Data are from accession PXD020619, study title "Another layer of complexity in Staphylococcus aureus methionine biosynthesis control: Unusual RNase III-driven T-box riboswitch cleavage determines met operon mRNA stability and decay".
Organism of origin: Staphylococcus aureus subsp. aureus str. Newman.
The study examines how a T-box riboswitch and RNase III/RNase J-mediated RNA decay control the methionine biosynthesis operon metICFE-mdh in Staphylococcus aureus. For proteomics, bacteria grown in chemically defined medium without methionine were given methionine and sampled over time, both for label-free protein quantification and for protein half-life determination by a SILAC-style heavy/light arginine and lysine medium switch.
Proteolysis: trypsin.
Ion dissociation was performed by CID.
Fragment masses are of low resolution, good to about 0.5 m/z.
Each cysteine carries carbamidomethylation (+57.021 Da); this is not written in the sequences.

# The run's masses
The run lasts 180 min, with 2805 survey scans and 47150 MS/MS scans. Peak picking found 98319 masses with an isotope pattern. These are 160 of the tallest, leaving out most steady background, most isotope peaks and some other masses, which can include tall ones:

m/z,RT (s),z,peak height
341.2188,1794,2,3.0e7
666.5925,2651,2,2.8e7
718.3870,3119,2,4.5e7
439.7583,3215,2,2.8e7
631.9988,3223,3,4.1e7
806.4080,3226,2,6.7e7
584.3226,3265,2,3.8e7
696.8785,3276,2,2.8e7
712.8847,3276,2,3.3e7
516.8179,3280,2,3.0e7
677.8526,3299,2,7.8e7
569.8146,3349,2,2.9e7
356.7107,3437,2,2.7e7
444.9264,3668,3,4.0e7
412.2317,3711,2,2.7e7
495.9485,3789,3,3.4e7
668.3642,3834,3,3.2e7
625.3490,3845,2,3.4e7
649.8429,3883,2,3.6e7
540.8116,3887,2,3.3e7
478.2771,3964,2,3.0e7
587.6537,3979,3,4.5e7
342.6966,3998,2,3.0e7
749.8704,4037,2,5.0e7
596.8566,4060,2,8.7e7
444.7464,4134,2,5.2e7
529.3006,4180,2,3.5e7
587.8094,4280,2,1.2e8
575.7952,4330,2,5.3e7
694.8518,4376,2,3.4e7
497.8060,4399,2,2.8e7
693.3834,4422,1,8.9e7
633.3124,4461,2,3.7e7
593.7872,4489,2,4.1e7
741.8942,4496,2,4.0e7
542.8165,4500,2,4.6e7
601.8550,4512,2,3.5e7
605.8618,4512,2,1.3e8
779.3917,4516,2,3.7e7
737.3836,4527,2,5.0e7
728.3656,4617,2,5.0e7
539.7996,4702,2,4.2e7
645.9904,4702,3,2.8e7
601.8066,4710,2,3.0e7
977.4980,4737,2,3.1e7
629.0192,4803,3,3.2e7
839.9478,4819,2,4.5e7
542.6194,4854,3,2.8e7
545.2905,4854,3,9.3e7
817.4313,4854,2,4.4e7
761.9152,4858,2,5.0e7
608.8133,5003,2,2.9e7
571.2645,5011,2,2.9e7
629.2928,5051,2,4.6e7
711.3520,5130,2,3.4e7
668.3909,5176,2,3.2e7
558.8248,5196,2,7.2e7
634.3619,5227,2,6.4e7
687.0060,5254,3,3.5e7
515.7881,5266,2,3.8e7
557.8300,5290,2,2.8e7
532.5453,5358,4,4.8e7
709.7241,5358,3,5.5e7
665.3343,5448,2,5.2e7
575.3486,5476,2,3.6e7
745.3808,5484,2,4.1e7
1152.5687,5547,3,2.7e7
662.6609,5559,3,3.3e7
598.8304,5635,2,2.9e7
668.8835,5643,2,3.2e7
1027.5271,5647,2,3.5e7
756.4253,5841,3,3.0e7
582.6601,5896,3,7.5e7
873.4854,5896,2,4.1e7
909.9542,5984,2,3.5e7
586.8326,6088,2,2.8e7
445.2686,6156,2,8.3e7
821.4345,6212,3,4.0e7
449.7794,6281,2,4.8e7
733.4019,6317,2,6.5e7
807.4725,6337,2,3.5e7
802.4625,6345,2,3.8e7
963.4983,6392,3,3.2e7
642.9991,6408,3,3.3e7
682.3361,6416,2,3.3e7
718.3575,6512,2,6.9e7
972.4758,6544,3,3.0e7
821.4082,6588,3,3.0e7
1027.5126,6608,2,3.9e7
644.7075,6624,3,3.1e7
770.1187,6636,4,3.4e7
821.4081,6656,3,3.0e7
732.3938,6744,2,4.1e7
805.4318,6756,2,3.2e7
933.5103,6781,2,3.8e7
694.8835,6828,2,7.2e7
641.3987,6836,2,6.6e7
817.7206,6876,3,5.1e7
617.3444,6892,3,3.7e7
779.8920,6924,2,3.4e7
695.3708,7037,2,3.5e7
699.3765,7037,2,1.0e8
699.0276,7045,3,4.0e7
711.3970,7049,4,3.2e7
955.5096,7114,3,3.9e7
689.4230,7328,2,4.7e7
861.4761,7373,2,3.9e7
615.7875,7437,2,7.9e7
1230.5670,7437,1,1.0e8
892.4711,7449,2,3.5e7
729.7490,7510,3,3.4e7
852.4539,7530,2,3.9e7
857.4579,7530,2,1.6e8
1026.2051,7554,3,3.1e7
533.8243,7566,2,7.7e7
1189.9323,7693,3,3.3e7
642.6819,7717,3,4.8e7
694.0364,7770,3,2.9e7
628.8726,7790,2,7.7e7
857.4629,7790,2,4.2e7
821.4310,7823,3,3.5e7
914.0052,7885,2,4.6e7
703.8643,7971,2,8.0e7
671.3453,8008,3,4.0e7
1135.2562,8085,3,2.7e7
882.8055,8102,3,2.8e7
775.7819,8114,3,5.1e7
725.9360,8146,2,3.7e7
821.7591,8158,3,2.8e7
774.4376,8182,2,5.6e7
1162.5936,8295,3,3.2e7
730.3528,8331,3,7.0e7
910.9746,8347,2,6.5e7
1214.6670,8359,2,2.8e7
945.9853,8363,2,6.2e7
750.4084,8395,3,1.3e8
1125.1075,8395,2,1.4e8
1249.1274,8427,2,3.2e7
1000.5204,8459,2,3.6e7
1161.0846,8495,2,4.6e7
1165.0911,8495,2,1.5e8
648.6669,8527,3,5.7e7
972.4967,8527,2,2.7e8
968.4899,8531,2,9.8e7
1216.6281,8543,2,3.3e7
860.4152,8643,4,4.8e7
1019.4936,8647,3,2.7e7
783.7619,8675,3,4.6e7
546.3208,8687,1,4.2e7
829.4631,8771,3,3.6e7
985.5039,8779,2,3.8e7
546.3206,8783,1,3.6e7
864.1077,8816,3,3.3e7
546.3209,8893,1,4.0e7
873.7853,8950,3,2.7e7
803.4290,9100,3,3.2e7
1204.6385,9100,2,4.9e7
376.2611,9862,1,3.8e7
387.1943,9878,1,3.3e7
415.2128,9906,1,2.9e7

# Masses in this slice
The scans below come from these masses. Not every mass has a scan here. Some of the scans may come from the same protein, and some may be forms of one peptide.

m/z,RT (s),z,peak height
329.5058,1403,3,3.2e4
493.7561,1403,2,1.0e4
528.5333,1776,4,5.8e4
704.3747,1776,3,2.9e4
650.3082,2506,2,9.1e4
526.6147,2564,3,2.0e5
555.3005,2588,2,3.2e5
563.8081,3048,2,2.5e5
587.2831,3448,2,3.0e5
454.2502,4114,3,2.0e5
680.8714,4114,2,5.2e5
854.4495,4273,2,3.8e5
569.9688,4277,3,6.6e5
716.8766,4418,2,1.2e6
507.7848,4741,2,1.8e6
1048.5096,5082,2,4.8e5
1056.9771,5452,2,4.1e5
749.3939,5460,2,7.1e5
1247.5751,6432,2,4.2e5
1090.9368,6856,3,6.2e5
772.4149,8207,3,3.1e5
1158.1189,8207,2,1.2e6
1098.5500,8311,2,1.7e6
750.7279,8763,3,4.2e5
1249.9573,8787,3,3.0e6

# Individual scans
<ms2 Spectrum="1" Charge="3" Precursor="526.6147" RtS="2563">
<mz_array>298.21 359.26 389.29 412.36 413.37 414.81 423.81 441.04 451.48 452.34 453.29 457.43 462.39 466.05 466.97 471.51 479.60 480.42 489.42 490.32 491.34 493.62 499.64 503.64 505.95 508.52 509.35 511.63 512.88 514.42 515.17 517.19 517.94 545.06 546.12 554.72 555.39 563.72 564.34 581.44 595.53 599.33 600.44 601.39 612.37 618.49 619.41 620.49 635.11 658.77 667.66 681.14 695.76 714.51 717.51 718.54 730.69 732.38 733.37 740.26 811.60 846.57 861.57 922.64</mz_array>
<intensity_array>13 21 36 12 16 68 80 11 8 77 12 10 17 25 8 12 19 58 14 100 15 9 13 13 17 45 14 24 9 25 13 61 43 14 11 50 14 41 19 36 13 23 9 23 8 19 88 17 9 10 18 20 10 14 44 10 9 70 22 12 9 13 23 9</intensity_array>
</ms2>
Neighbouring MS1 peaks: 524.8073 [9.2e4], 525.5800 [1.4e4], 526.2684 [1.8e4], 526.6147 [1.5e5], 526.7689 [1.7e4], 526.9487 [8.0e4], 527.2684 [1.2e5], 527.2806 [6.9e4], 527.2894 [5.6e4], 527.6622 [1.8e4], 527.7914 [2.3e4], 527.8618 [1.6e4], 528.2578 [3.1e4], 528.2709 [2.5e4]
Proposed sequence: VAR(+10.01)DEK(+8.01)ELETGFR(+10.01)
Match confidence: very high
From: Biotin carboxylase (QU38_09300, A0AA40JNC2)
Ion assignments:
ion	m/z
b6++	359.26
y3+	389.29
y10+++ or b7-H2O++	414.81
b7++	423.81
b4+	452.34
b4+ isotope	453.29
b8++	480.42
y4+	490.32
y4+ isotope	491.34
y8++	499.64
b9++	545.06
y9++	563.72
b5+	581.44
b10++	595.53
y5-H2O+	601.39
y5+	619.41
y5+ isotope	620.49
b6+	717.51
b6+ isotope	718.54
y6+	732.38
y6+ isotope	733.37
y12++	740.26
b7+	846.57
y7+	861.57

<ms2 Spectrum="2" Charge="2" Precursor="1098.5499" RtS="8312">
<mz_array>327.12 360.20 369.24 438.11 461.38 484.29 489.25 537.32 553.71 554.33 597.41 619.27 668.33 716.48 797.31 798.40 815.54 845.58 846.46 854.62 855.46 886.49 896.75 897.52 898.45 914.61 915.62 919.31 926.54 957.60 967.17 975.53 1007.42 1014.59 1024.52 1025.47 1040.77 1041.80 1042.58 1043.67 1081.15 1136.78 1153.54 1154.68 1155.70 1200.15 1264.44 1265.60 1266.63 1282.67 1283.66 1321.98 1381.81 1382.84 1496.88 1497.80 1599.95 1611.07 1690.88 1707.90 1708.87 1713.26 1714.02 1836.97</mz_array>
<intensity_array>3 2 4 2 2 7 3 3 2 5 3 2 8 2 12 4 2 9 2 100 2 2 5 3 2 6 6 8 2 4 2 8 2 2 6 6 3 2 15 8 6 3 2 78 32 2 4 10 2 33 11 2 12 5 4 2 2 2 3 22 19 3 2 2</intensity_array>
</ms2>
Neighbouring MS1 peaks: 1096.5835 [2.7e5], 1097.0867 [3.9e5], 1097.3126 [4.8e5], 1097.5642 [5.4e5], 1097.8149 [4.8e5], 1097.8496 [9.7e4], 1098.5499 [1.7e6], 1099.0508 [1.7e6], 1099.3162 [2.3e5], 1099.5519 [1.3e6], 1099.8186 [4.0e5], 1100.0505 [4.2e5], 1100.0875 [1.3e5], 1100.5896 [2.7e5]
Proposed sequence: VFLEPNDVQPMEEAIDALR(+10.01)
Match confidence: very high
From: Gluconeogenesis factor (NWMN_0734, A0A0H3KBJ9)
Ion assignments:
ion	m/z
b3+	360.20
y3+	369.24
a4+	461.38
y4+	484.29
b4+	489.25
y5+	597.41
y6+	668.33
b7+	815.54
y15-H2O++	845.58
y15++	854.62
a8+	886.49
b8+	914.61
y8+	926.54
y17++	975.53
a9+	1014.59
b9-H2O+	1024.52
b9-NH3+	1025.47
b9+	1042.58
b9+ isotope	1043.67
y10+	1154.68
y10+ isotope	1155.70
y11-NH3+	1265.60
y11-NH3+ isotope	1266.63
y11+	1282.67
y11+ isotope	1283.66
y12+	1381.81
y12+ isotope	1382.84
y13+	1496.88
y13+ isotope	1497.80
y15-NH3+	1690.88
y15+	1707.90
y15+ isotope	1708.87
y16+	1836.97

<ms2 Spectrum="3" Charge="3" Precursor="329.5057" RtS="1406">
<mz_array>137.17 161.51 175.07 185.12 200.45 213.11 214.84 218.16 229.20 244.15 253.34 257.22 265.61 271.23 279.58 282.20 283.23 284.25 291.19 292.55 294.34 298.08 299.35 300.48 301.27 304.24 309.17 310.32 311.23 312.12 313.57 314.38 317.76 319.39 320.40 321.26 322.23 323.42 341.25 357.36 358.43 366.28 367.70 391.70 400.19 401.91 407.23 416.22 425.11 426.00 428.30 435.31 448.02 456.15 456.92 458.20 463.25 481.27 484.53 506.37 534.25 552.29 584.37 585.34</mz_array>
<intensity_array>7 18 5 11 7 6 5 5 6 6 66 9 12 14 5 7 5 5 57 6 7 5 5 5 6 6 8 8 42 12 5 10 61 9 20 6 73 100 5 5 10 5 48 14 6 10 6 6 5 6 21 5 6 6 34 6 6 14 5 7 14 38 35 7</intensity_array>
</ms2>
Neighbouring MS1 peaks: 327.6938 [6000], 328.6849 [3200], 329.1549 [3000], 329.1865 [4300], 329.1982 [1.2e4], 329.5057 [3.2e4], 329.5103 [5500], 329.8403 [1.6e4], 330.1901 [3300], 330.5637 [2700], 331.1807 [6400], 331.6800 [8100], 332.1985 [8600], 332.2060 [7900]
Proposed sequence: DHIDAIHR(+10.01)
Match confidence: very high
From: Gluconeogenesis factor (NWMN_0734, A0A0H3KBJ9)
Ion assignments:
ion	m/z
y1+	185.12
y7+++	291.19
y2-H2O+	304.24
y5++	311.23
y2+	322.23
b3+	366.28
y6++	367.70
b7++	401.91
y3+	435.31
b4+	481.27
y4+	506.37
b5-H2O+	534.25
b5+	552.29

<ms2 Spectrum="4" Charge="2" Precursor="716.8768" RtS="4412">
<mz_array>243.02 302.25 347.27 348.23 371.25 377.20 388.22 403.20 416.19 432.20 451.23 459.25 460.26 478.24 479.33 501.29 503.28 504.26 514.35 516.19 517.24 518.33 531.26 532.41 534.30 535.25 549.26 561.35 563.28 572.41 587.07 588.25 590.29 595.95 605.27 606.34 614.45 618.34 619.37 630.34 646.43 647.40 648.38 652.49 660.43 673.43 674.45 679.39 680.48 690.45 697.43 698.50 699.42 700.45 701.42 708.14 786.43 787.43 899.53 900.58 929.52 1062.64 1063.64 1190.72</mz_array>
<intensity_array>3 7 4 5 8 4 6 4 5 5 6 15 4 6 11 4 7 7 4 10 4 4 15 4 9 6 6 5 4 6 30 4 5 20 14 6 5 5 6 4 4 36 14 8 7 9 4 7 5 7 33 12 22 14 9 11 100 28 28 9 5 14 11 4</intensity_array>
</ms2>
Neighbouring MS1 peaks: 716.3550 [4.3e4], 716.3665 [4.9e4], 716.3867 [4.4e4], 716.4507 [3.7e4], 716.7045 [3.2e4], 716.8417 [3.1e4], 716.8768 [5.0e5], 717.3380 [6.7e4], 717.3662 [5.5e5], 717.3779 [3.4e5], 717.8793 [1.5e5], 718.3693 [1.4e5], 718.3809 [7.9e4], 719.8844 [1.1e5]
Proposed sequence: IEQYLAPGGYGVR(+10.01)
Match confidence: very high
From: Biotin carboxylase (QU38_09300, A0AA40JNC2)
Ion assignments:
ion	m/z
b3+	371.25
b4-H2O+	516.19
b4+	534.30
y5+	561.35
y11++	595.95
y6+	618.34
a5+	619.37
b5-NH3+	630.34
b5+	647.40
b5+ isotope	648.38
y12++	660.43
a6+	690.45
y7-H2O+	697.43
y7-H2O+ isotope	698.50
p-H2O++	708.14
y8+	786.43
y8+ isotope	787.43
y9+	899.53
y9+ isotope	900.58
b9+	929.52
y10+	1062.64
y10+ isotope	1063.64
y11+	1190.72

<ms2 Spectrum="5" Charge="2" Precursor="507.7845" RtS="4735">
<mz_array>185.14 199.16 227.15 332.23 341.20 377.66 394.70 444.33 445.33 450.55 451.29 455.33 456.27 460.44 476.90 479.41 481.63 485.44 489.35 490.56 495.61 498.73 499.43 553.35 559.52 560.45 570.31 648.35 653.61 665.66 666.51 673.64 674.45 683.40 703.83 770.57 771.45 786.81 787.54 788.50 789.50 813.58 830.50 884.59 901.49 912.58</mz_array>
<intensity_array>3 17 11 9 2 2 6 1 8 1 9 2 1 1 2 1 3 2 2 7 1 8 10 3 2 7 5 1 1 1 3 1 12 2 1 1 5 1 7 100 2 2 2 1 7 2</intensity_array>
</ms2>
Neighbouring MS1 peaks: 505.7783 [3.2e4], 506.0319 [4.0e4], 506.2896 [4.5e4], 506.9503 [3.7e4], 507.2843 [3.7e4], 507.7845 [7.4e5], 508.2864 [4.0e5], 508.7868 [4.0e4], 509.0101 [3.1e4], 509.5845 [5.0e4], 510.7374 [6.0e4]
Proposed sequence: LLNNDIFR(+10.01)
Match confidence: very high
From: Biotin carboxylase (QU38_09300, A0AA40JNC2)
Ion assignments:
ion	m/z
y1+	185.14
a2+	199.16
b2+	227.15
y2+	332.23
b3+	341.20
y6++	394.70
y3+	445.33
y7++	451.29
b4+	455.33
p-H2O++	498.73
b5-NH3+	553.35
y4+	560.45
b5+	570.31
b6-NH3+	666.51
y5+	674.45
b6+	683.40
y6-NH3+	771.45
y6+	788.50
y6+ isotope	789.50
b7-NH3+	813.58
b7+	830.50
y7+	901.49

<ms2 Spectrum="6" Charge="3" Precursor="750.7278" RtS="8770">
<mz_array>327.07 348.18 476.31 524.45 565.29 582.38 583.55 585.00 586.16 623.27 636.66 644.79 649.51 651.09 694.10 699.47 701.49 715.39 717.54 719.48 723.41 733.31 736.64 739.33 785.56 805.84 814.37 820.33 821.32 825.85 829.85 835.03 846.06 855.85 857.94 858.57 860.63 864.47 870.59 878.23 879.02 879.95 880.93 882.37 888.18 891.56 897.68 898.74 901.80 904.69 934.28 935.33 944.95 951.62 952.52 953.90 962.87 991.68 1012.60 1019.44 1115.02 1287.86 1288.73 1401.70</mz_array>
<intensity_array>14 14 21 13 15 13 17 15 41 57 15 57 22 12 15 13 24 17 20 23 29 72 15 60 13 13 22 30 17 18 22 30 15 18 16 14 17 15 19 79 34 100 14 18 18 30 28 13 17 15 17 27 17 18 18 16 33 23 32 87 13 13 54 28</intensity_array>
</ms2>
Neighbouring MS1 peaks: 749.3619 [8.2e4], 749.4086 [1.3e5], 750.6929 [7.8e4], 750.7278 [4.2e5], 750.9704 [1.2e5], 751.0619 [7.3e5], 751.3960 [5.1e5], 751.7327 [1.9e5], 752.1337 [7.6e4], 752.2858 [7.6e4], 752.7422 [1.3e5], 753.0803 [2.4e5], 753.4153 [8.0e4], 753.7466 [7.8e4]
Proposed sequence: NVIAALSDSESVLSQLFQYR(+10.01)
Match confidence: very high
From: Gluconeogenesis factor (NWMN_0734, A0A0H3KBJ9)
Ion assignments:
ion	m/z
b3+	327.07
y2+	348.18
y3+	476.31
b6-NH3+	565.29
b6+	582.38
b12-H2O++	585.00
y4+	623.27
b14++	694.10
y5+	736.64
b16++	814.37
y14++	835.03
y6+	864.47
b17++	888.18
y15++	891.56
y7+	951.62
y17++	962.87
y18++	1019.44

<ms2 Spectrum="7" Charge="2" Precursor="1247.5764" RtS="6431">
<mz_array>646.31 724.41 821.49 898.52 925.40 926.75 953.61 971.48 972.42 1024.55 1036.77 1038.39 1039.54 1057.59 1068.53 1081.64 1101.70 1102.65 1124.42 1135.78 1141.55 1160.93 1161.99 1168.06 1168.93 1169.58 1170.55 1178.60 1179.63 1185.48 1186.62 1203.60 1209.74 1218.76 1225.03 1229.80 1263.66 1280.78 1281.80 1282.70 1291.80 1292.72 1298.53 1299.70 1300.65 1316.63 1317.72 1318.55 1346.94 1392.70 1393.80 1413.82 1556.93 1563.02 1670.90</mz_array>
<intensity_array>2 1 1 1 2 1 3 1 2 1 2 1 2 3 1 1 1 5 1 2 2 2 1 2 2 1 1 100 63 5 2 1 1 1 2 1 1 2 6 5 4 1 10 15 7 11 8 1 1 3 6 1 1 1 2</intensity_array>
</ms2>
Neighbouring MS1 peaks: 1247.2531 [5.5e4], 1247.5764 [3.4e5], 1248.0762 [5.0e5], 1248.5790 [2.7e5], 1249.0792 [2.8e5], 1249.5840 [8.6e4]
Proposed sequence: IESACYTNYTIPPYYDSMVAK(+8.01)
Match confidence: high
From: Biotin carboxylase (QU38_09300, A0AA40JNC2)
Ion assignments:
ion	m/z
b9+	1102.65
y10+	1178.60
y10+ isotope	1179.63
b10-H2O+	1185.48
y11+	1291.80
y11+ isotope	1292.72
b11-H2O+	1298.53
b11-NH3+	1299.70
b11-NH3+ isotope	1300.65
b11+	1316.63
b11+ isotope	1317.72
y12+	1392.70

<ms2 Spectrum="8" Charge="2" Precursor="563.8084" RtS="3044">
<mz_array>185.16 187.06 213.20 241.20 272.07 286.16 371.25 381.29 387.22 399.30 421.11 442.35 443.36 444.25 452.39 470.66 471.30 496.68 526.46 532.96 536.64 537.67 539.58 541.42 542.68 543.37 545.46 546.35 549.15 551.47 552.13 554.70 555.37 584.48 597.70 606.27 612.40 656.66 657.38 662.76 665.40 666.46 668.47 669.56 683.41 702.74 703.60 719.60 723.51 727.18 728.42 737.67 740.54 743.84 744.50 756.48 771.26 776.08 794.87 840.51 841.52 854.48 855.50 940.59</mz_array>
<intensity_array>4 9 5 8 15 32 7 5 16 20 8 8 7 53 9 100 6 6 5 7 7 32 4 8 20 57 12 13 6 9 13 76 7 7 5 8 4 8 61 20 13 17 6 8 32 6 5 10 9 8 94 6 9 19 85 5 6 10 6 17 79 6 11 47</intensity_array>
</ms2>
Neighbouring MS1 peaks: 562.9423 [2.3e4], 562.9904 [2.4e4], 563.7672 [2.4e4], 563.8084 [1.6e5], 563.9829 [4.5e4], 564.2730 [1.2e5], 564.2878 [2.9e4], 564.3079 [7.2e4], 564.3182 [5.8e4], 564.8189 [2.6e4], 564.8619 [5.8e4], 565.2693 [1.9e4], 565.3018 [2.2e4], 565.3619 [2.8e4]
Proposed sequence: SVVIANVGDSR(+10.01)
Match confidence: very high
From: protein-serine/threonine phosphatase (NWMN_1129, A0A0H3K886)
Ion assignments:
ion	m/z
y1+	185.16
b2+	187.06
y2+ or y5++	272.07
b3+	286.16
a4+	371.25
b4-H2O+	381.29
y3+	387.22
b4+	399.30
a5+	442.35
y4+	444.25
b5-H2O+	452.39
y9++	470.66
y5+	543.37
p-H2O++	554.70
b6+	584.48
y6+	657.38
b7-H2O+	665.40
b7-NH3+	666.46
b7+	683.41
b8-NH3+	723.51
y7+	728.42
b8+	740.54
y8+	841.52
b9+	855.50
y9+	940.59

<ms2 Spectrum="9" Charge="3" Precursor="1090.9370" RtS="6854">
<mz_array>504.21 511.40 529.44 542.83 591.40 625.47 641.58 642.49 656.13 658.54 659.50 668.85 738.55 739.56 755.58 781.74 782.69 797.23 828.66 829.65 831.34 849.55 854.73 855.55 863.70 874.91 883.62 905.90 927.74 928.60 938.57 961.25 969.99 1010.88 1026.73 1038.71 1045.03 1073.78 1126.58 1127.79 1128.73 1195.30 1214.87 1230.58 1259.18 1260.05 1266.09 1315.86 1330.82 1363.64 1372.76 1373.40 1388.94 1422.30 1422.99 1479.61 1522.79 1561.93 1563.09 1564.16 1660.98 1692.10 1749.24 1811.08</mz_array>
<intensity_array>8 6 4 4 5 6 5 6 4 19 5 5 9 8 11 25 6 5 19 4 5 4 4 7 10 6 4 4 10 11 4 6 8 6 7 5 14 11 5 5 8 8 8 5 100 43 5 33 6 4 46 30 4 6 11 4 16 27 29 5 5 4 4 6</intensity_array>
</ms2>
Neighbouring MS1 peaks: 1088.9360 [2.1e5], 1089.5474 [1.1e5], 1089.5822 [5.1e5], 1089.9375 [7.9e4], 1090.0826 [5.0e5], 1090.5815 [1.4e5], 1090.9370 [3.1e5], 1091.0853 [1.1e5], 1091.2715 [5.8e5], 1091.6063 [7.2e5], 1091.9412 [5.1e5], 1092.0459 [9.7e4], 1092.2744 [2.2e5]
Proposed sequence: INSNVNIGANSVVLQSVPSYSTVVGIPGHIVK(+8.01)
Match confidence: very high
From: Serine acetyltransferase (cysE, P67764)
Ion assignments:
ion	m/z
b5-NH3+	511.40
y6-NH3+	641.58
b6+	642.49
y6+	658.54
y6+ isotope	659.50
b7-NH3+	738.55
b7+	755.58
y15++	781.74
y8+	828.66
y8+ isotope	829.65
y16++	831.34
y17++	874.91
b9+	883.62
y9+	927.74
y10+	1026.73
y20++	1045.03
y11+	1127.79
y22-H2O++	1128.73
y12+	1214.87
y24++	1230.58
y25++	1259.18
y27++	1372.76
y30++	1522.79
y15+	1561.93
y15+ isotope	1563.09
y16+	1660.98
b17-H2O+	1692.10

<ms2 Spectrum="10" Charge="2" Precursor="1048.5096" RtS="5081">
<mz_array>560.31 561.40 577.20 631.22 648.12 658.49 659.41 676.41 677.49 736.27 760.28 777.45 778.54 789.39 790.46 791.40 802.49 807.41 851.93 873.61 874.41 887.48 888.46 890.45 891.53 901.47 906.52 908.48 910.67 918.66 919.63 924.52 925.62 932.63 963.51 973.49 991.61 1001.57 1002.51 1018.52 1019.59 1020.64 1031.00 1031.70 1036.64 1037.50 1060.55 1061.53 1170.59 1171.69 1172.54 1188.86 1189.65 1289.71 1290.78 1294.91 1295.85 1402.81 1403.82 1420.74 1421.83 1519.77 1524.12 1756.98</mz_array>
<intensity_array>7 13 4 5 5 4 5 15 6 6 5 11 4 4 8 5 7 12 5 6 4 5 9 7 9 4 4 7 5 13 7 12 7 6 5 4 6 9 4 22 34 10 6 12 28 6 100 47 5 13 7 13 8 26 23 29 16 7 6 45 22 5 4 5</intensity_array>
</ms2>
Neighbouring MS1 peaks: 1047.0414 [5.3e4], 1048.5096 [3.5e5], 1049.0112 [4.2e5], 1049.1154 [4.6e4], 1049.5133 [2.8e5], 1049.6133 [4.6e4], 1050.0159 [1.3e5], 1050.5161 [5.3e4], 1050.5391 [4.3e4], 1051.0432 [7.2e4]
Proposed sequence: LYVSNVMTQPGETDGYSVK(+8.01)
Match confidence: very high
From: Gluconeogenesis factor (NWMN_0734, A0A0H3KBJ9)
Ion assignments:
ion	m/z
b5-NH3+	560.31
y5+	561.40
y6+ or b6+	676.41
y7+	777.45
y7+ isotope	778.54
b7-H2O+	789.39
b7-NH3+	790.46
b7-NH3+ isotope	791.40
b7+	807.41
y8-H2O+	888.46
b8-H2O+	890.45
b8-NH3+	891.53
y8+	906.52
b8+	908.48
y17++	910.67
y9+	963.51
b9-H2O+	1018.52
b9-NH3+	1019.59
b9-NH3+ isotope	1020.64
b9+	1036.64
b9+ isotope	1037.50
y10+	1060.55
y10+ isotope	1061.53
y11-H2O+	1170.59
y11-NH3+	1171.69
y11-NH3+ isotope	1172.54
y12+	1289.71
y12+ isotope	1290.78
y13+	1420.74
y13+ isotope	1421.83
y14+	1519.77

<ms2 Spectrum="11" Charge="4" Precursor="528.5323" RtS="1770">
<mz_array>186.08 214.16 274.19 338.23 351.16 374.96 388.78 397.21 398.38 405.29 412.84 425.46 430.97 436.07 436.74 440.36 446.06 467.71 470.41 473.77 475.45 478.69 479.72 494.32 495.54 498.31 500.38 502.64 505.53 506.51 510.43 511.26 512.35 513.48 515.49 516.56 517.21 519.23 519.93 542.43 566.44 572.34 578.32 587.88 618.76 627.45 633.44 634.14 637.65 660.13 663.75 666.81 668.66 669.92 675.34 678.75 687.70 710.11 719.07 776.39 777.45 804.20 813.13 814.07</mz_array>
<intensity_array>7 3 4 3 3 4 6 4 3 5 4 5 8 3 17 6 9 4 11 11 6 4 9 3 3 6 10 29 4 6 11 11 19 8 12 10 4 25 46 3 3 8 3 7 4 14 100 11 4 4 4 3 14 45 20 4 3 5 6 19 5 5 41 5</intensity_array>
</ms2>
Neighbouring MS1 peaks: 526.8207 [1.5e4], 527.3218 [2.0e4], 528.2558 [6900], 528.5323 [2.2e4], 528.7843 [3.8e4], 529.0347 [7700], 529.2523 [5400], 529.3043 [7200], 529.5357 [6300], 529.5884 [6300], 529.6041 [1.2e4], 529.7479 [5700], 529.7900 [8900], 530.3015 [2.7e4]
Proposed sequence: NVHK(+8.01)PSGAK(+8.01)PGFVTYDNQK(+8.01)
Match confidence: very high
From: Rqc2 homolog RqcH (rqcH, A0A0H3K7Q0)
Ion assignments:
ion	m/z
b2+	214.16
b3+	351.16
y3+	397.21
b13+++	446.06
b4-NH3+	470.41
b14+++	479.72
y4+	512.35
y4+ isotope	513.48
y17+++	633.44
b13++	668.66
y5+	675.34
b14++	719.07
y6+	776.39
y6+ isotope	777.45
y15++	813.13

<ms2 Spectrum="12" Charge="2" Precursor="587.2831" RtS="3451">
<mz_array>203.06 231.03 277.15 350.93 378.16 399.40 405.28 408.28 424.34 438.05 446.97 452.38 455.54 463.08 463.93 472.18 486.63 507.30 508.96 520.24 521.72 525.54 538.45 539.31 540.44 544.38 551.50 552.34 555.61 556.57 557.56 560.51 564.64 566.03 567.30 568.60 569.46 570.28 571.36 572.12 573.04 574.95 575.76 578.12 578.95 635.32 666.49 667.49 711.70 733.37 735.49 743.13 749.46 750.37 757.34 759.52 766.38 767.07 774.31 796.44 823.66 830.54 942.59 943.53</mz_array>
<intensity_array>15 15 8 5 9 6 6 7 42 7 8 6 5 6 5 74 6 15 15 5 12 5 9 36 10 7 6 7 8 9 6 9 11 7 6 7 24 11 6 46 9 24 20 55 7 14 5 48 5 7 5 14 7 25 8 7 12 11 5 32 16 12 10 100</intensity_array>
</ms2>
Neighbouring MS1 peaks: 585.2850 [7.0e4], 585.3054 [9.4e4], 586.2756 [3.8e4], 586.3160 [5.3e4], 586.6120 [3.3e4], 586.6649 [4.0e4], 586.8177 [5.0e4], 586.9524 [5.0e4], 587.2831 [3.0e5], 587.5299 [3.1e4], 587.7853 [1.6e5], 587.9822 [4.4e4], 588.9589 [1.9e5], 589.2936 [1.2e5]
Proposed sequence: MVFEQDPAAR(+10.01)
Match confidence: very high
From: Serine acetyltransferase (cysE, P67764)
Ion assignments:
ion	m/z
a2+	203.06
b2+	231.03
b3+	378.16
y4+	424.34
y8++	472.18
b4+	507.30
y5+	539.31
y5+ isotope	540.44
p-H2O++	578.12
b5+	635.32
y6+	667.49
b6-NH3+	733.37
b6+	750.37
y7+	796.44
y8+	943.53

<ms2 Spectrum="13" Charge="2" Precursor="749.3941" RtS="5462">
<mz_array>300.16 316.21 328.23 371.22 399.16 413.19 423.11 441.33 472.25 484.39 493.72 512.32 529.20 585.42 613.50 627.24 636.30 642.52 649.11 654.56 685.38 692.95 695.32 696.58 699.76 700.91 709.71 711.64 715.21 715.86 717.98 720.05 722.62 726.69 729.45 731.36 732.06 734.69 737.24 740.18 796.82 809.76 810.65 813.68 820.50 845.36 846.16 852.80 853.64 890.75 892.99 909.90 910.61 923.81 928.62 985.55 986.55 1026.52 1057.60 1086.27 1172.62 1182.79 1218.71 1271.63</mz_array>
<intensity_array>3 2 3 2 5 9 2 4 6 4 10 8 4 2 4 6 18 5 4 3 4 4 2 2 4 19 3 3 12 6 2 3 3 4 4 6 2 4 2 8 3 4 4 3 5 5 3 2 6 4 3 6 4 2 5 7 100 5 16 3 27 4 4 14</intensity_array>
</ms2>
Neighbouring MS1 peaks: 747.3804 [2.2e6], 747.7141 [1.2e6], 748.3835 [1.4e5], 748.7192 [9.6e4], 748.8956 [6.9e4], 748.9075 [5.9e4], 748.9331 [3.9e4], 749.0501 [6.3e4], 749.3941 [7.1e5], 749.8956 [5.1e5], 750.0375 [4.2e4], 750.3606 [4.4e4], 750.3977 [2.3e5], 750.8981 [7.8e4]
Proposed sequence: ILVDAPCSGLGVMR(+10.01)
Match confidence: very high
From: 16S rRNA (cytosine(967)-C(5))-methyltransferase (NWMN_1127, A0A0H3KCD6)
Ion assignments:
ion	m/z
y2+	316.21
a4+	413.19
b4+	441.33
y4+	472.25
a5+	484.39
y9++	493.72
b5+	512.32
y5+	585.42
y12++	636.30
y6+	642.52
y13++	692.95
y7+	729.45
p-H2O++	740.18
y9+	986.55
b10+	1026.52
y10+	1057.60
y11+	1172.62
b12+	1182.79
y12+	1271.63

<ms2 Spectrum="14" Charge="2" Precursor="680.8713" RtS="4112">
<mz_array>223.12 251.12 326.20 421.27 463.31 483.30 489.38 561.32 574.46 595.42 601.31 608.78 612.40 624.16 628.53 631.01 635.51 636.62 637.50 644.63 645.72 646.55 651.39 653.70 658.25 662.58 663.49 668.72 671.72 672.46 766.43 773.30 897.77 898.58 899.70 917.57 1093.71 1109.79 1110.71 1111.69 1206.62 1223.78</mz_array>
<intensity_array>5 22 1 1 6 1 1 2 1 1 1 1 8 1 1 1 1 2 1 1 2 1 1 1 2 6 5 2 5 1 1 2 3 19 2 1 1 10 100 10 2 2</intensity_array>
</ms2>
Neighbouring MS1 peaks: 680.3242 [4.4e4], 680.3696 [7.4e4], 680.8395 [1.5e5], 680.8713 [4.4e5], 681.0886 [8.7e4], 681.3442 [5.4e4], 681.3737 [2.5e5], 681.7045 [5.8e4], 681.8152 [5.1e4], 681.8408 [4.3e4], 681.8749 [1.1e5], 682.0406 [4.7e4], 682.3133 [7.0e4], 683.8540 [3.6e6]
Proposed sequence: HLPDPIYEQIK(+8.01)
Match confidence: very high
From: Serine acetyltransferase (cysE, P67764)
Ion assignments:
ion	m/z
a2+	223.12
b2+	251.12
b4+	463.31
y10++	612.40
y7+	898.58
y7+ isotope	899.70
y9+	1110.71
y9+ isotope	1111.69

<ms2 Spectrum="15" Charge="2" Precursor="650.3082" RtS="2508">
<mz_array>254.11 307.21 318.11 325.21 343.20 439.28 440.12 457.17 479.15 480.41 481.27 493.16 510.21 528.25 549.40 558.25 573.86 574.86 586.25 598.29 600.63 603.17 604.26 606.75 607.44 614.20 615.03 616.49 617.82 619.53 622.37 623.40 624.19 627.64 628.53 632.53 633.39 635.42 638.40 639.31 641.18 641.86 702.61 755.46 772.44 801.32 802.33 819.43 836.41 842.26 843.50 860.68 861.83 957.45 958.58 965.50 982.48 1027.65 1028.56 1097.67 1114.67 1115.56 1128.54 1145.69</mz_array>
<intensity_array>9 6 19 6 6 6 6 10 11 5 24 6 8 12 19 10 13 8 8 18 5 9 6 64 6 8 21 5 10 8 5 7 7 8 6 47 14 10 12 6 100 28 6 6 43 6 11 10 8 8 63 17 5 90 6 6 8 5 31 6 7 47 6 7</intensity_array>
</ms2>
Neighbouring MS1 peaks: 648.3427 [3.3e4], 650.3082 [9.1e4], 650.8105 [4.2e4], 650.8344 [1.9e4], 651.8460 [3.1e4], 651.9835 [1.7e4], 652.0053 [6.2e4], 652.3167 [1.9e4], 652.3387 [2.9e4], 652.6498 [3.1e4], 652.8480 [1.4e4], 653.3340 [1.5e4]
Proposed sequence: SPSANAQYYYK(+8.01)
Match confidence: very high
From: Rqc2 homolog RqcH (rqcH, A0A0H3K7Q0)
Ion assignments:
ion	m/z
b3-H2O+	254.11
y2+	318.11
b4-H2O+	325.21
b4+	343.20
b5-H2O+	439.28
b5-NH3+	440.12
b5+	457.17
y3+	481.27
b6-H2O+	510.21
b6+	528.25
y9-H2O++	549.40
y9++	558.25
y10++	606.75
b7-H2O+	638.40
p-H2O++	641.18
y5-NH3+	755.46
y5+	772.44
b8-H2O+	801.32
b8-NH3+	802.33
b8+	819.43
y6+	843.50
y7+	957.45
y7+ isotope	958.58
b9-NH3+	965.50
b9+	982.48
y8+	1028.56
y9-H2O+	1097.67
y9+	1115.56
b10-NH3+	1128.54

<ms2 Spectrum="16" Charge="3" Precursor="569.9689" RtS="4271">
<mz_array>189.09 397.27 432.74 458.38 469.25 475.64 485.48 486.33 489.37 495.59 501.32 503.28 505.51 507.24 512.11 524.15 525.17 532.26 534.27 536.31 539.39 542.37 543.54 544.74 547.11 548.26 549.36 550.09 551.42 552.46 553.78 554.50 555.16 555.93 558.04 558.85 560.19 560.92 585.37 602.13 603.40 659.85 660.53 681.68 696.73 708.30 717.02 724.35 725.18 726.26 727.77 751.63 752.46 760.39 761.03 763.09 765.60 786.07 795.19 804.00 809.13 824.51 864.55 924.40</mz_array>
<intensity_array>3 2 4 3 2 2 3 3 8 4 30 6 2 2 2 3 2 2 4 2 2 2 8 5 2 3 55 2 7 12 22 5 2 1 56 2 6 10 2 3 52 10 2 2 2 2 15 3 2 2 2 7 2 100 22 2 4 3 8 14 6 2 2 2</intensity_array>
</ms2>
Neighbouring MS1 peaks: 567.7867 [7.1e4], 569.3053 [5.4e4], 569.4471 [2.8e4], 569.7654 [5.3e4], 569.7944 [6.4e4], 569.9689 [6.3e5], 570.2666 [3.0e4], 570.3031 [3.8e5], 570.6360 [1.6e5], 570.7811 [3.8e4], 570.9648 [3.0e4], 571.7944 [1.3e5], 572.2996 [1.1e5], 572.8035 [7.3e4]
Proposed sequence: TSSNLVEISENHLVR(+10.01)
Match confidence: very high
From: Gluconeogenesis factor (NWMN_0734, A0A0H3KBJ9)
Ion assignments:
ion	m/z
b2+	189.09
y3+	397.27
y7++	432.74
y8++	489.37
b5+	503.28
y4+	534.27
y9++	553.78
b6+	602.13
y10++	603.40
y11++	659.85
y12++	717.02
y13++	760.39
y14-H2O++	795.19
y14++	804.00
y7+	864.55

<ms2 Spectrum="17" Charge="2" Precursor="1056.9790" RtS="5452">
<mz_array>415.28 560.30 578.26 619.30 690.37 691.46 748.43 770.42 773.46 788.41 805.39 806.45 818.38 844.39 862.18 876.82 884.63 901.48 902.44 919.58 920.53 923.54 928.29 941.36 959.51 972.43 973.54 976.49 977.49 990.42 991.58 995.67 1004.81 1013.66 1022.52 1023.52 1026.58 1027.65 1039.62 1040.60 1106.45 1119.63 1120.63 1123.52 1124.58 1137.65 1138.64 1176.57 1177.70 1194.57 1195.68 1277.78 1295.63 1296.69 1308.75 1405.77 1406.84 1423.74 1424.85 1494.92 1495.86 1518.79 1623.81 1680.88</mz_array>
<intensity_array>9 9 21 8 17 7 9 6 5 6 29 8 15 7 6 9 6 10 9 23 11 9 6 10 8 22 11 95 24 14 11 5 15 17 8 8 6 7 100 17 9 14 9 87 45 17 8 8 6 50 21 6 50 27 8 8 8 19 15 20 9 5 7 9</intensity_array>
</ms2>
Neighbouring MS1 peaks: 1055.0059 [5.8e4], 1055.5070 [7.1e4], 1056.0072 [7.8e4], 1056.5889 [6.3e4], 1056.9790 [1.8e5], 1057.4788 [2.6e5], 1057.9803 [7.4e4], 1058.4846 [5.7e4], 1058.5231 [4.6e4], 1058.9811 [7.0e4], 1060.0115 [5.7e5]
Proposed sequence: MTEQEAQTAFGNGGLYMEK(+8.01)
Match confidence: very high
From: Biotin carboxylase (QU38_09300, A0AA40JNC2)
Ion assignments:
ion	m/z
y3+	415.28
y4-H2O+	560.30
y4+	578.26
b5+	619.30
b6+	690.37
y6+	748.43
y7-NH3+	788.41
y7+	805.39
y7+ isotope	806.45
b7+	818.38
y8-H2O+ or b8-H2O+	901.48
y8+ or b8+	919.58
y9-NH3+	959.51
b9-H2O+	972.43
b9-H2O+ isotope	973.54
y9+	976.49
y9+ isotope	977.49
b9+	990.42
b9+ isotope	991.58
y10-NH3+	1106.45
y10+	1123.52
y10+ isotope	1124.58
b10+	1137.65
b10+ isotope	1138.64
b11-H2O+ or y11-H2O+	1176.57
y11+	1194.57
y11+ isotope	1195.68
y12-H2O+	1277.78
y12+	1295.63
y12+ isotope	1296.69
b12+	1308.75
y13-H2O+	1405.77
y13-H2O+ isotope	1406.84
y13+	1423.74
y13+ isotope	1424.85
b15-NH3+	1518.79
y15+	1623.81

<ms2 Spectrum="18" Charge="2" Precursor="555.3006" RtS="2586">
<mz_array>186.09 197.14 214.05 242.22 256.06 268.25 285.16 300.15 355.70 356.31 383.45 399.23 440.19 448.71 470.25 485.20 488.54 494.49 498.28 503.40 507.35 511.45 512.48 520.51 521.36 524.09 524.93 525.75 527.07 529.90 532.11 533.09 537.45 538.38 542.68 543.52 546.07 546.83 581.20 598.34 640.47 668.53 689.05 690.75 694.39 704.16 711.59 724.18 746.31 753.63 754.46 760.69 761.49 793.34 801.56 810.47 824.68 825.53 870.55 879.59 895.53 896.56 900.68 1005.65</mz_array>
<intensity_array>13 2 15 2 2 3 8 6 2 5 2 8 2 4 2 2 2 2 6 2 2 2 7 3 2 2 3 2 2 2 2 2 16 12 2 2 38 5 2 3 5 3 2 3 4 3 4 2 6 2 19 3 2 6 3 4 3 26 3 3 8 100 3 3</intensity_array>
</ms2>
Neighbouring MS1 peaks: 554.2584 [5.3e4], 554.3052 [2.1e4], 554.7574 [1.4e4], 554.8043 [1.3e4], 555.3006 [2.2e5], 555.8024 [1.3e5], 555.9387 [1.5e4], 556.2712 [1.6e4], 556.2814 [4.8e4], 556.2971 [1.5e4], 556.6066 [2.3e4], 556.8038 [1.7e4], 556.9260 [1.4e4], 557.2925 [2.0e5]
Proposed sequence: NVAANQLVDR(+10.01)
Match confidence: very high
From: Uncharacterized protein (NWMN_1463, A0A0H3K8S8)
Ion assignments:
ion	m/z
a2+	186.09
b2+	214.05
b3-NH3+	268.25
b3+	285.16
y2+	300.15
b4+	356.31
y3+	399.23
b5+	470.25
y4+	512.48
p-H2O++	546.07
b6+	598.34
y5+	640.47
b7-NH3+	694.39
b7+	711.59
y6+	754.46
b8+	810.47
y7+	825.53
y8-NH3+	879.59
y8+	896.56

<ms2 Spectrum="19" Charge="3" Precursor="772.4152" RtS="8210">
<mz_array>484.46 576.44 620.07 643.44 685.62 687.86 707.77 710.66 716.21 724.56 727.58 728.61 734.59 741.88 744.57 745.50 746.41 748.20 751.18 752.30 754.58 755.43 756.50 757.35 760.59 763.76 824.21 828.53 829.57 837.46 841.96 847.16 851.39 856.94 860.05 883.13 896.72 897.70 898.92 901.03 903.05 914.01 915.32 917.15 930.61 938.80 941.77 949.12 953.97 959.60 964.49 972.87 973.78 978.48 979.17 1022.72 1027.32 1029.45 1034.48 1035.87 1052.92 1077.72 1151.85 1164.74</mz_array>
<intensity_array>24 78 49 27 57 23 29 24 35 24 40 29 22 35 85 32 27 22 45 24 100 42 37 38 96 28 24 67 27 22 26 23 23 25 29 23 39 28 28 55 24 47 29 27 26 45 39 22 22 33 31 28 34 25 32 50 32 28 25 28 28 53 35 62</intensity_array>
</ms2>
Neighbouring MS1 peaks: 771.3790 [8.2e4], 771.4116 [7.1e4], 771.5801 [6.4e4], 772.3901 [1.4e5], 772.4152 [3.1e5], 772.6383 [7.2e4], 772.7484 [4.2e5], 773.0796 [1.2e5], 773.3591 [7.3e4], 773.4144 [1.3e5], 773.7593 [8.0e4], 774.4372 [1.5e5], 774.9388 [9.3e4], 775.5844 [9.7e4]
Proposed sequence: QLLNQFEGFSPLITNEIVSR(+10.01)
Match confidence: high
From: Rqc2 homolog RqcH (rqcH, A0A0H3K7Q0)
Ion assignments:
ion	m/z
y4+	484.46
y10++	576.44
y11++	620.07
y6+	727.58
b6+ or b13++	744.57
y7+	828.53
y7+ isotope	829.57
y15++	860.05
y16-H2O++	915.32
b8+	930.61
y8+	941.77
b18++	1022.72
b9+	1077.72
y10+	1151.85
b10+	1164.74

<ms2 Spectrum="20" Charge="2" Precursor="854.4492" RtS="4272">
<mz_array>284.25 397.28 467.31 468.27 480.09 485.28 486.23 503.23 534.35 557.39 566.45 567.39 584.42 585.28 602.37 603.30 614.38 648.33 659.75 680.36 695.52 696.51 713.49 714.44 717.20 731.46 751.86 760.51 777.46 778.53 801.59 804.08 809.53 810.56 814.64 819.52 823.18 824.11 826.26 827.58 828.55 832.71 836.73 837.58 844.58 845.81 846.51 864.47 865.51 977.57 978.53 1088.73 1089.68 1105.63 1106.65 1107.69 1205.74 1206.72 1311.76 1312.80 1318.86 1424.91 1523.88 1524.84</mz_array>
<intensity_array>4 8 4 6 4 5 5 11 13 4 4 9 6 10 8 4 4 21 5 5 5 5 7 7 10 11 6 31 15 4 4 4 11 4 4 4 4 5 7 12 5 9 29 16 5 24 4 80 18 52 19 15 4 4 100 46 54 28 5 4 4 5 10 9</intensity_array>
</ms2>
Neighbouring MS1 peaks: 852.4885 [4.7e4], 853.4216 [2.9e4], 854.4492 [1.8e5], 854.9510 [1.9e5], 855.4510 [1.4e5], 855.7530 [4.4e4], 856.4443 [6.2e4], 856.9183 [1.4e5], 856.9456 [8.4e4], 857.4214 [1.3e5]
Same neutral mass as scan 16, in a different charge state and at about the same time. Recurring here: scan 16's b5+, b6+, y3+, y4+, y7+, y12++, y13++ and y14++.
Proposed sequence: TSSNLVEISENHLVR(+10.01)
Match confidence: very high
From: Gluconeogenesis factor (NWMN_0734, A0A0H3KBJ9)
Ion assignments:
ion	m/z
y2+	284.25
y3+	397.28
b5-H2O+	485.28
b5-NH3+	486.23
b5+	503.23
y4+	534.35
b6-H2O+	584.42
b6-NH3+	585.28
b6+	602.37
y5+	648.33
b7-NH3+	714.44
y12++	717.20
b7+	731.46
y13++	760.51
y6+	777.46
y6+ isotope	778.53
y14++	804.08
b8-NH3+	827.58
b8-NH3+ isotope	828.55
b8+	844.58
p-H2O++	845.81
y7-H2O+	846.51
y7+	864.47
y7+ isotope	865.51
y8+	977.57
y8+ isotope	978.53
y9+	1106.65
y9+ isotope	1107.69
y10+	1205.74
y10+ isotope	1206.72
b12+	1311.76
b12+ isotope	1312.80
y11+	1318.86
b14+	1523.88
b14+ isotope	1524.84

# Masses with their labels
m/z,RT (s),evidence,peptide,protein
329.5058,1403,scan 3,DHIDAIHR(+10.01),Gluconeogenesis factor (A0A0H3KBJ9)
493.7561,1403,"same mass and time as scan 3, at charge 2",DHIDAIHR(+10.01),Gluconeogenesis factor (A0A0H3KBJ9)
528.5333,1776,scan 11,NVHK(+8.01)PSGAK(+8.01)PGFVTYDNQK(+8.01),rqcH
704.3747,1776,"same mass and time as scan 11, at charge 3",NVHK(+8.01)PSGAK(+8.01)PGFVTYDNQK(+8.01),rqcH
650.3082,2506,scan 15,SPSANAQYYYK(+8.01),rqcH
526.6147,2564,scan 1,VAR(+10.01)DEK(+8.01)ELETGFR(+10.01),Biotin carboxylase (A0AA40JNC2)
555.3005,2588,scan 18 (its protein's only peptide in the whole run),NVAANQLVDR(+10.01),Uncharacterized protein (A0A0H3K8S8) (rests on one peptide)
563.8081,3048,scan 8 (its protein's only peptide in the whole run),SVVIANVGDSR(+10.01),protein-serine/threonine phosphatase (A0A0H3K886) (rests on one peptide)
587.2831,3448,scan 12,MVFEQDPAAR(+10.01),cysE
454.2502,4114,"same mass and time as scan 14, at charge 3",HLPDPIYEQIK(+8.01),cysE
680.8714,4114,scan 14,HLPDPIYEQIK(+8.01),cysE
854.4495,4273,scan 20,TSSNLVEISENHLVR(+10.01),Gluconeogenesis factor (A0A0H3KBJ9)
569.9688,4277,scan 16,TSSNLVEISENHLVR(+10.01),Gluconeogenesis factor (A0A0H3KBJ9)
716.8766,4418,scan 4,IEQYLAPGGYGVR(+10.01),Biotin carboxylase (A0AA40JNC2)
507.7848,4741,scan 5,LLNNDIFR(+10.01),Biotin carboxylase (A0AA40JNC2)
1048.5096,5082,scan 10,LYVSNVMTQPGETDGYSVK(+8.01),Gluconeogenesis factor (A0A0H3KBJ9)
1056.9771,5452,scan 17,MTEQEAQTAFGNGGLYMEK(+8.01),Biotin carboxylase (A0AA40JNC2)
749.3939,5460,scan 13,ILVDAPCSGLGVMR(+10.01),16S rRNA (cytosine(967)-C(5))-methyltransferase (A0A0H3KCD6)
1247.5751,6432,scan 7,IESACYTNYTIPPYYDSMVAK(+8.01),Biotin carboxylase (A0AA40JNC2)
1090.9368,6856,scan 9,INSNVNIGANSVVLQSVPSYSTVVGIPGHIVK(+8.01),cysE
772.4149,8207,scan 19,QLLNQFEGFSPLITNEIVSR(+10.01),rqcH
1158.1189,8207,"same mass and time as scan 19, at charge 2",QLLNQFEGFSPLITNEIVSR(+10.01),rqcH
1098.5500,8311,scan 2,VFLEPNDVQPMEEAIDALR(+10.01),Gluconeogenesis factor (A0A0H3KBJ9)
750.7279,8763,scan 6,NVIAALSDSESVLSQLFQYR(+10.01),Gluconeogenesis factor (A0A0H3KBJ9)
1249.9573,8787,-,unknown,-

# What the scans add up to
- Scans 1, 4, 5, 7 and 17: 5 peptides of Biotin carboxylase (QU38_09300, A0AA40JNC2). These scans cover residues 169-200, 355-388 and 425-432 of its 451 residues.
- Scans 2, 3, 6, 10, 16 and 20: 5 peptides of Gluconeogenesis factor (NWMN_0734, A0A0H3KBJ9). These scans cover residues 59-78, 157-175, 212-238 and 287-301 of its 331 residues.
- Scans 9, 12 and 14: 3 peptides of Serine acetyltransferase (cysE, P67764). These scans cover residues 11-20, 138-169 and 183-193 of its 213 residues.
- Scans 11, 15 and 19: 3 peptides of Rqc2 homolog RqcH (rqcH, A0A0H3K7Q0). These scans cover residues 193-212, 365-375 and 530-548 of its 565 residues.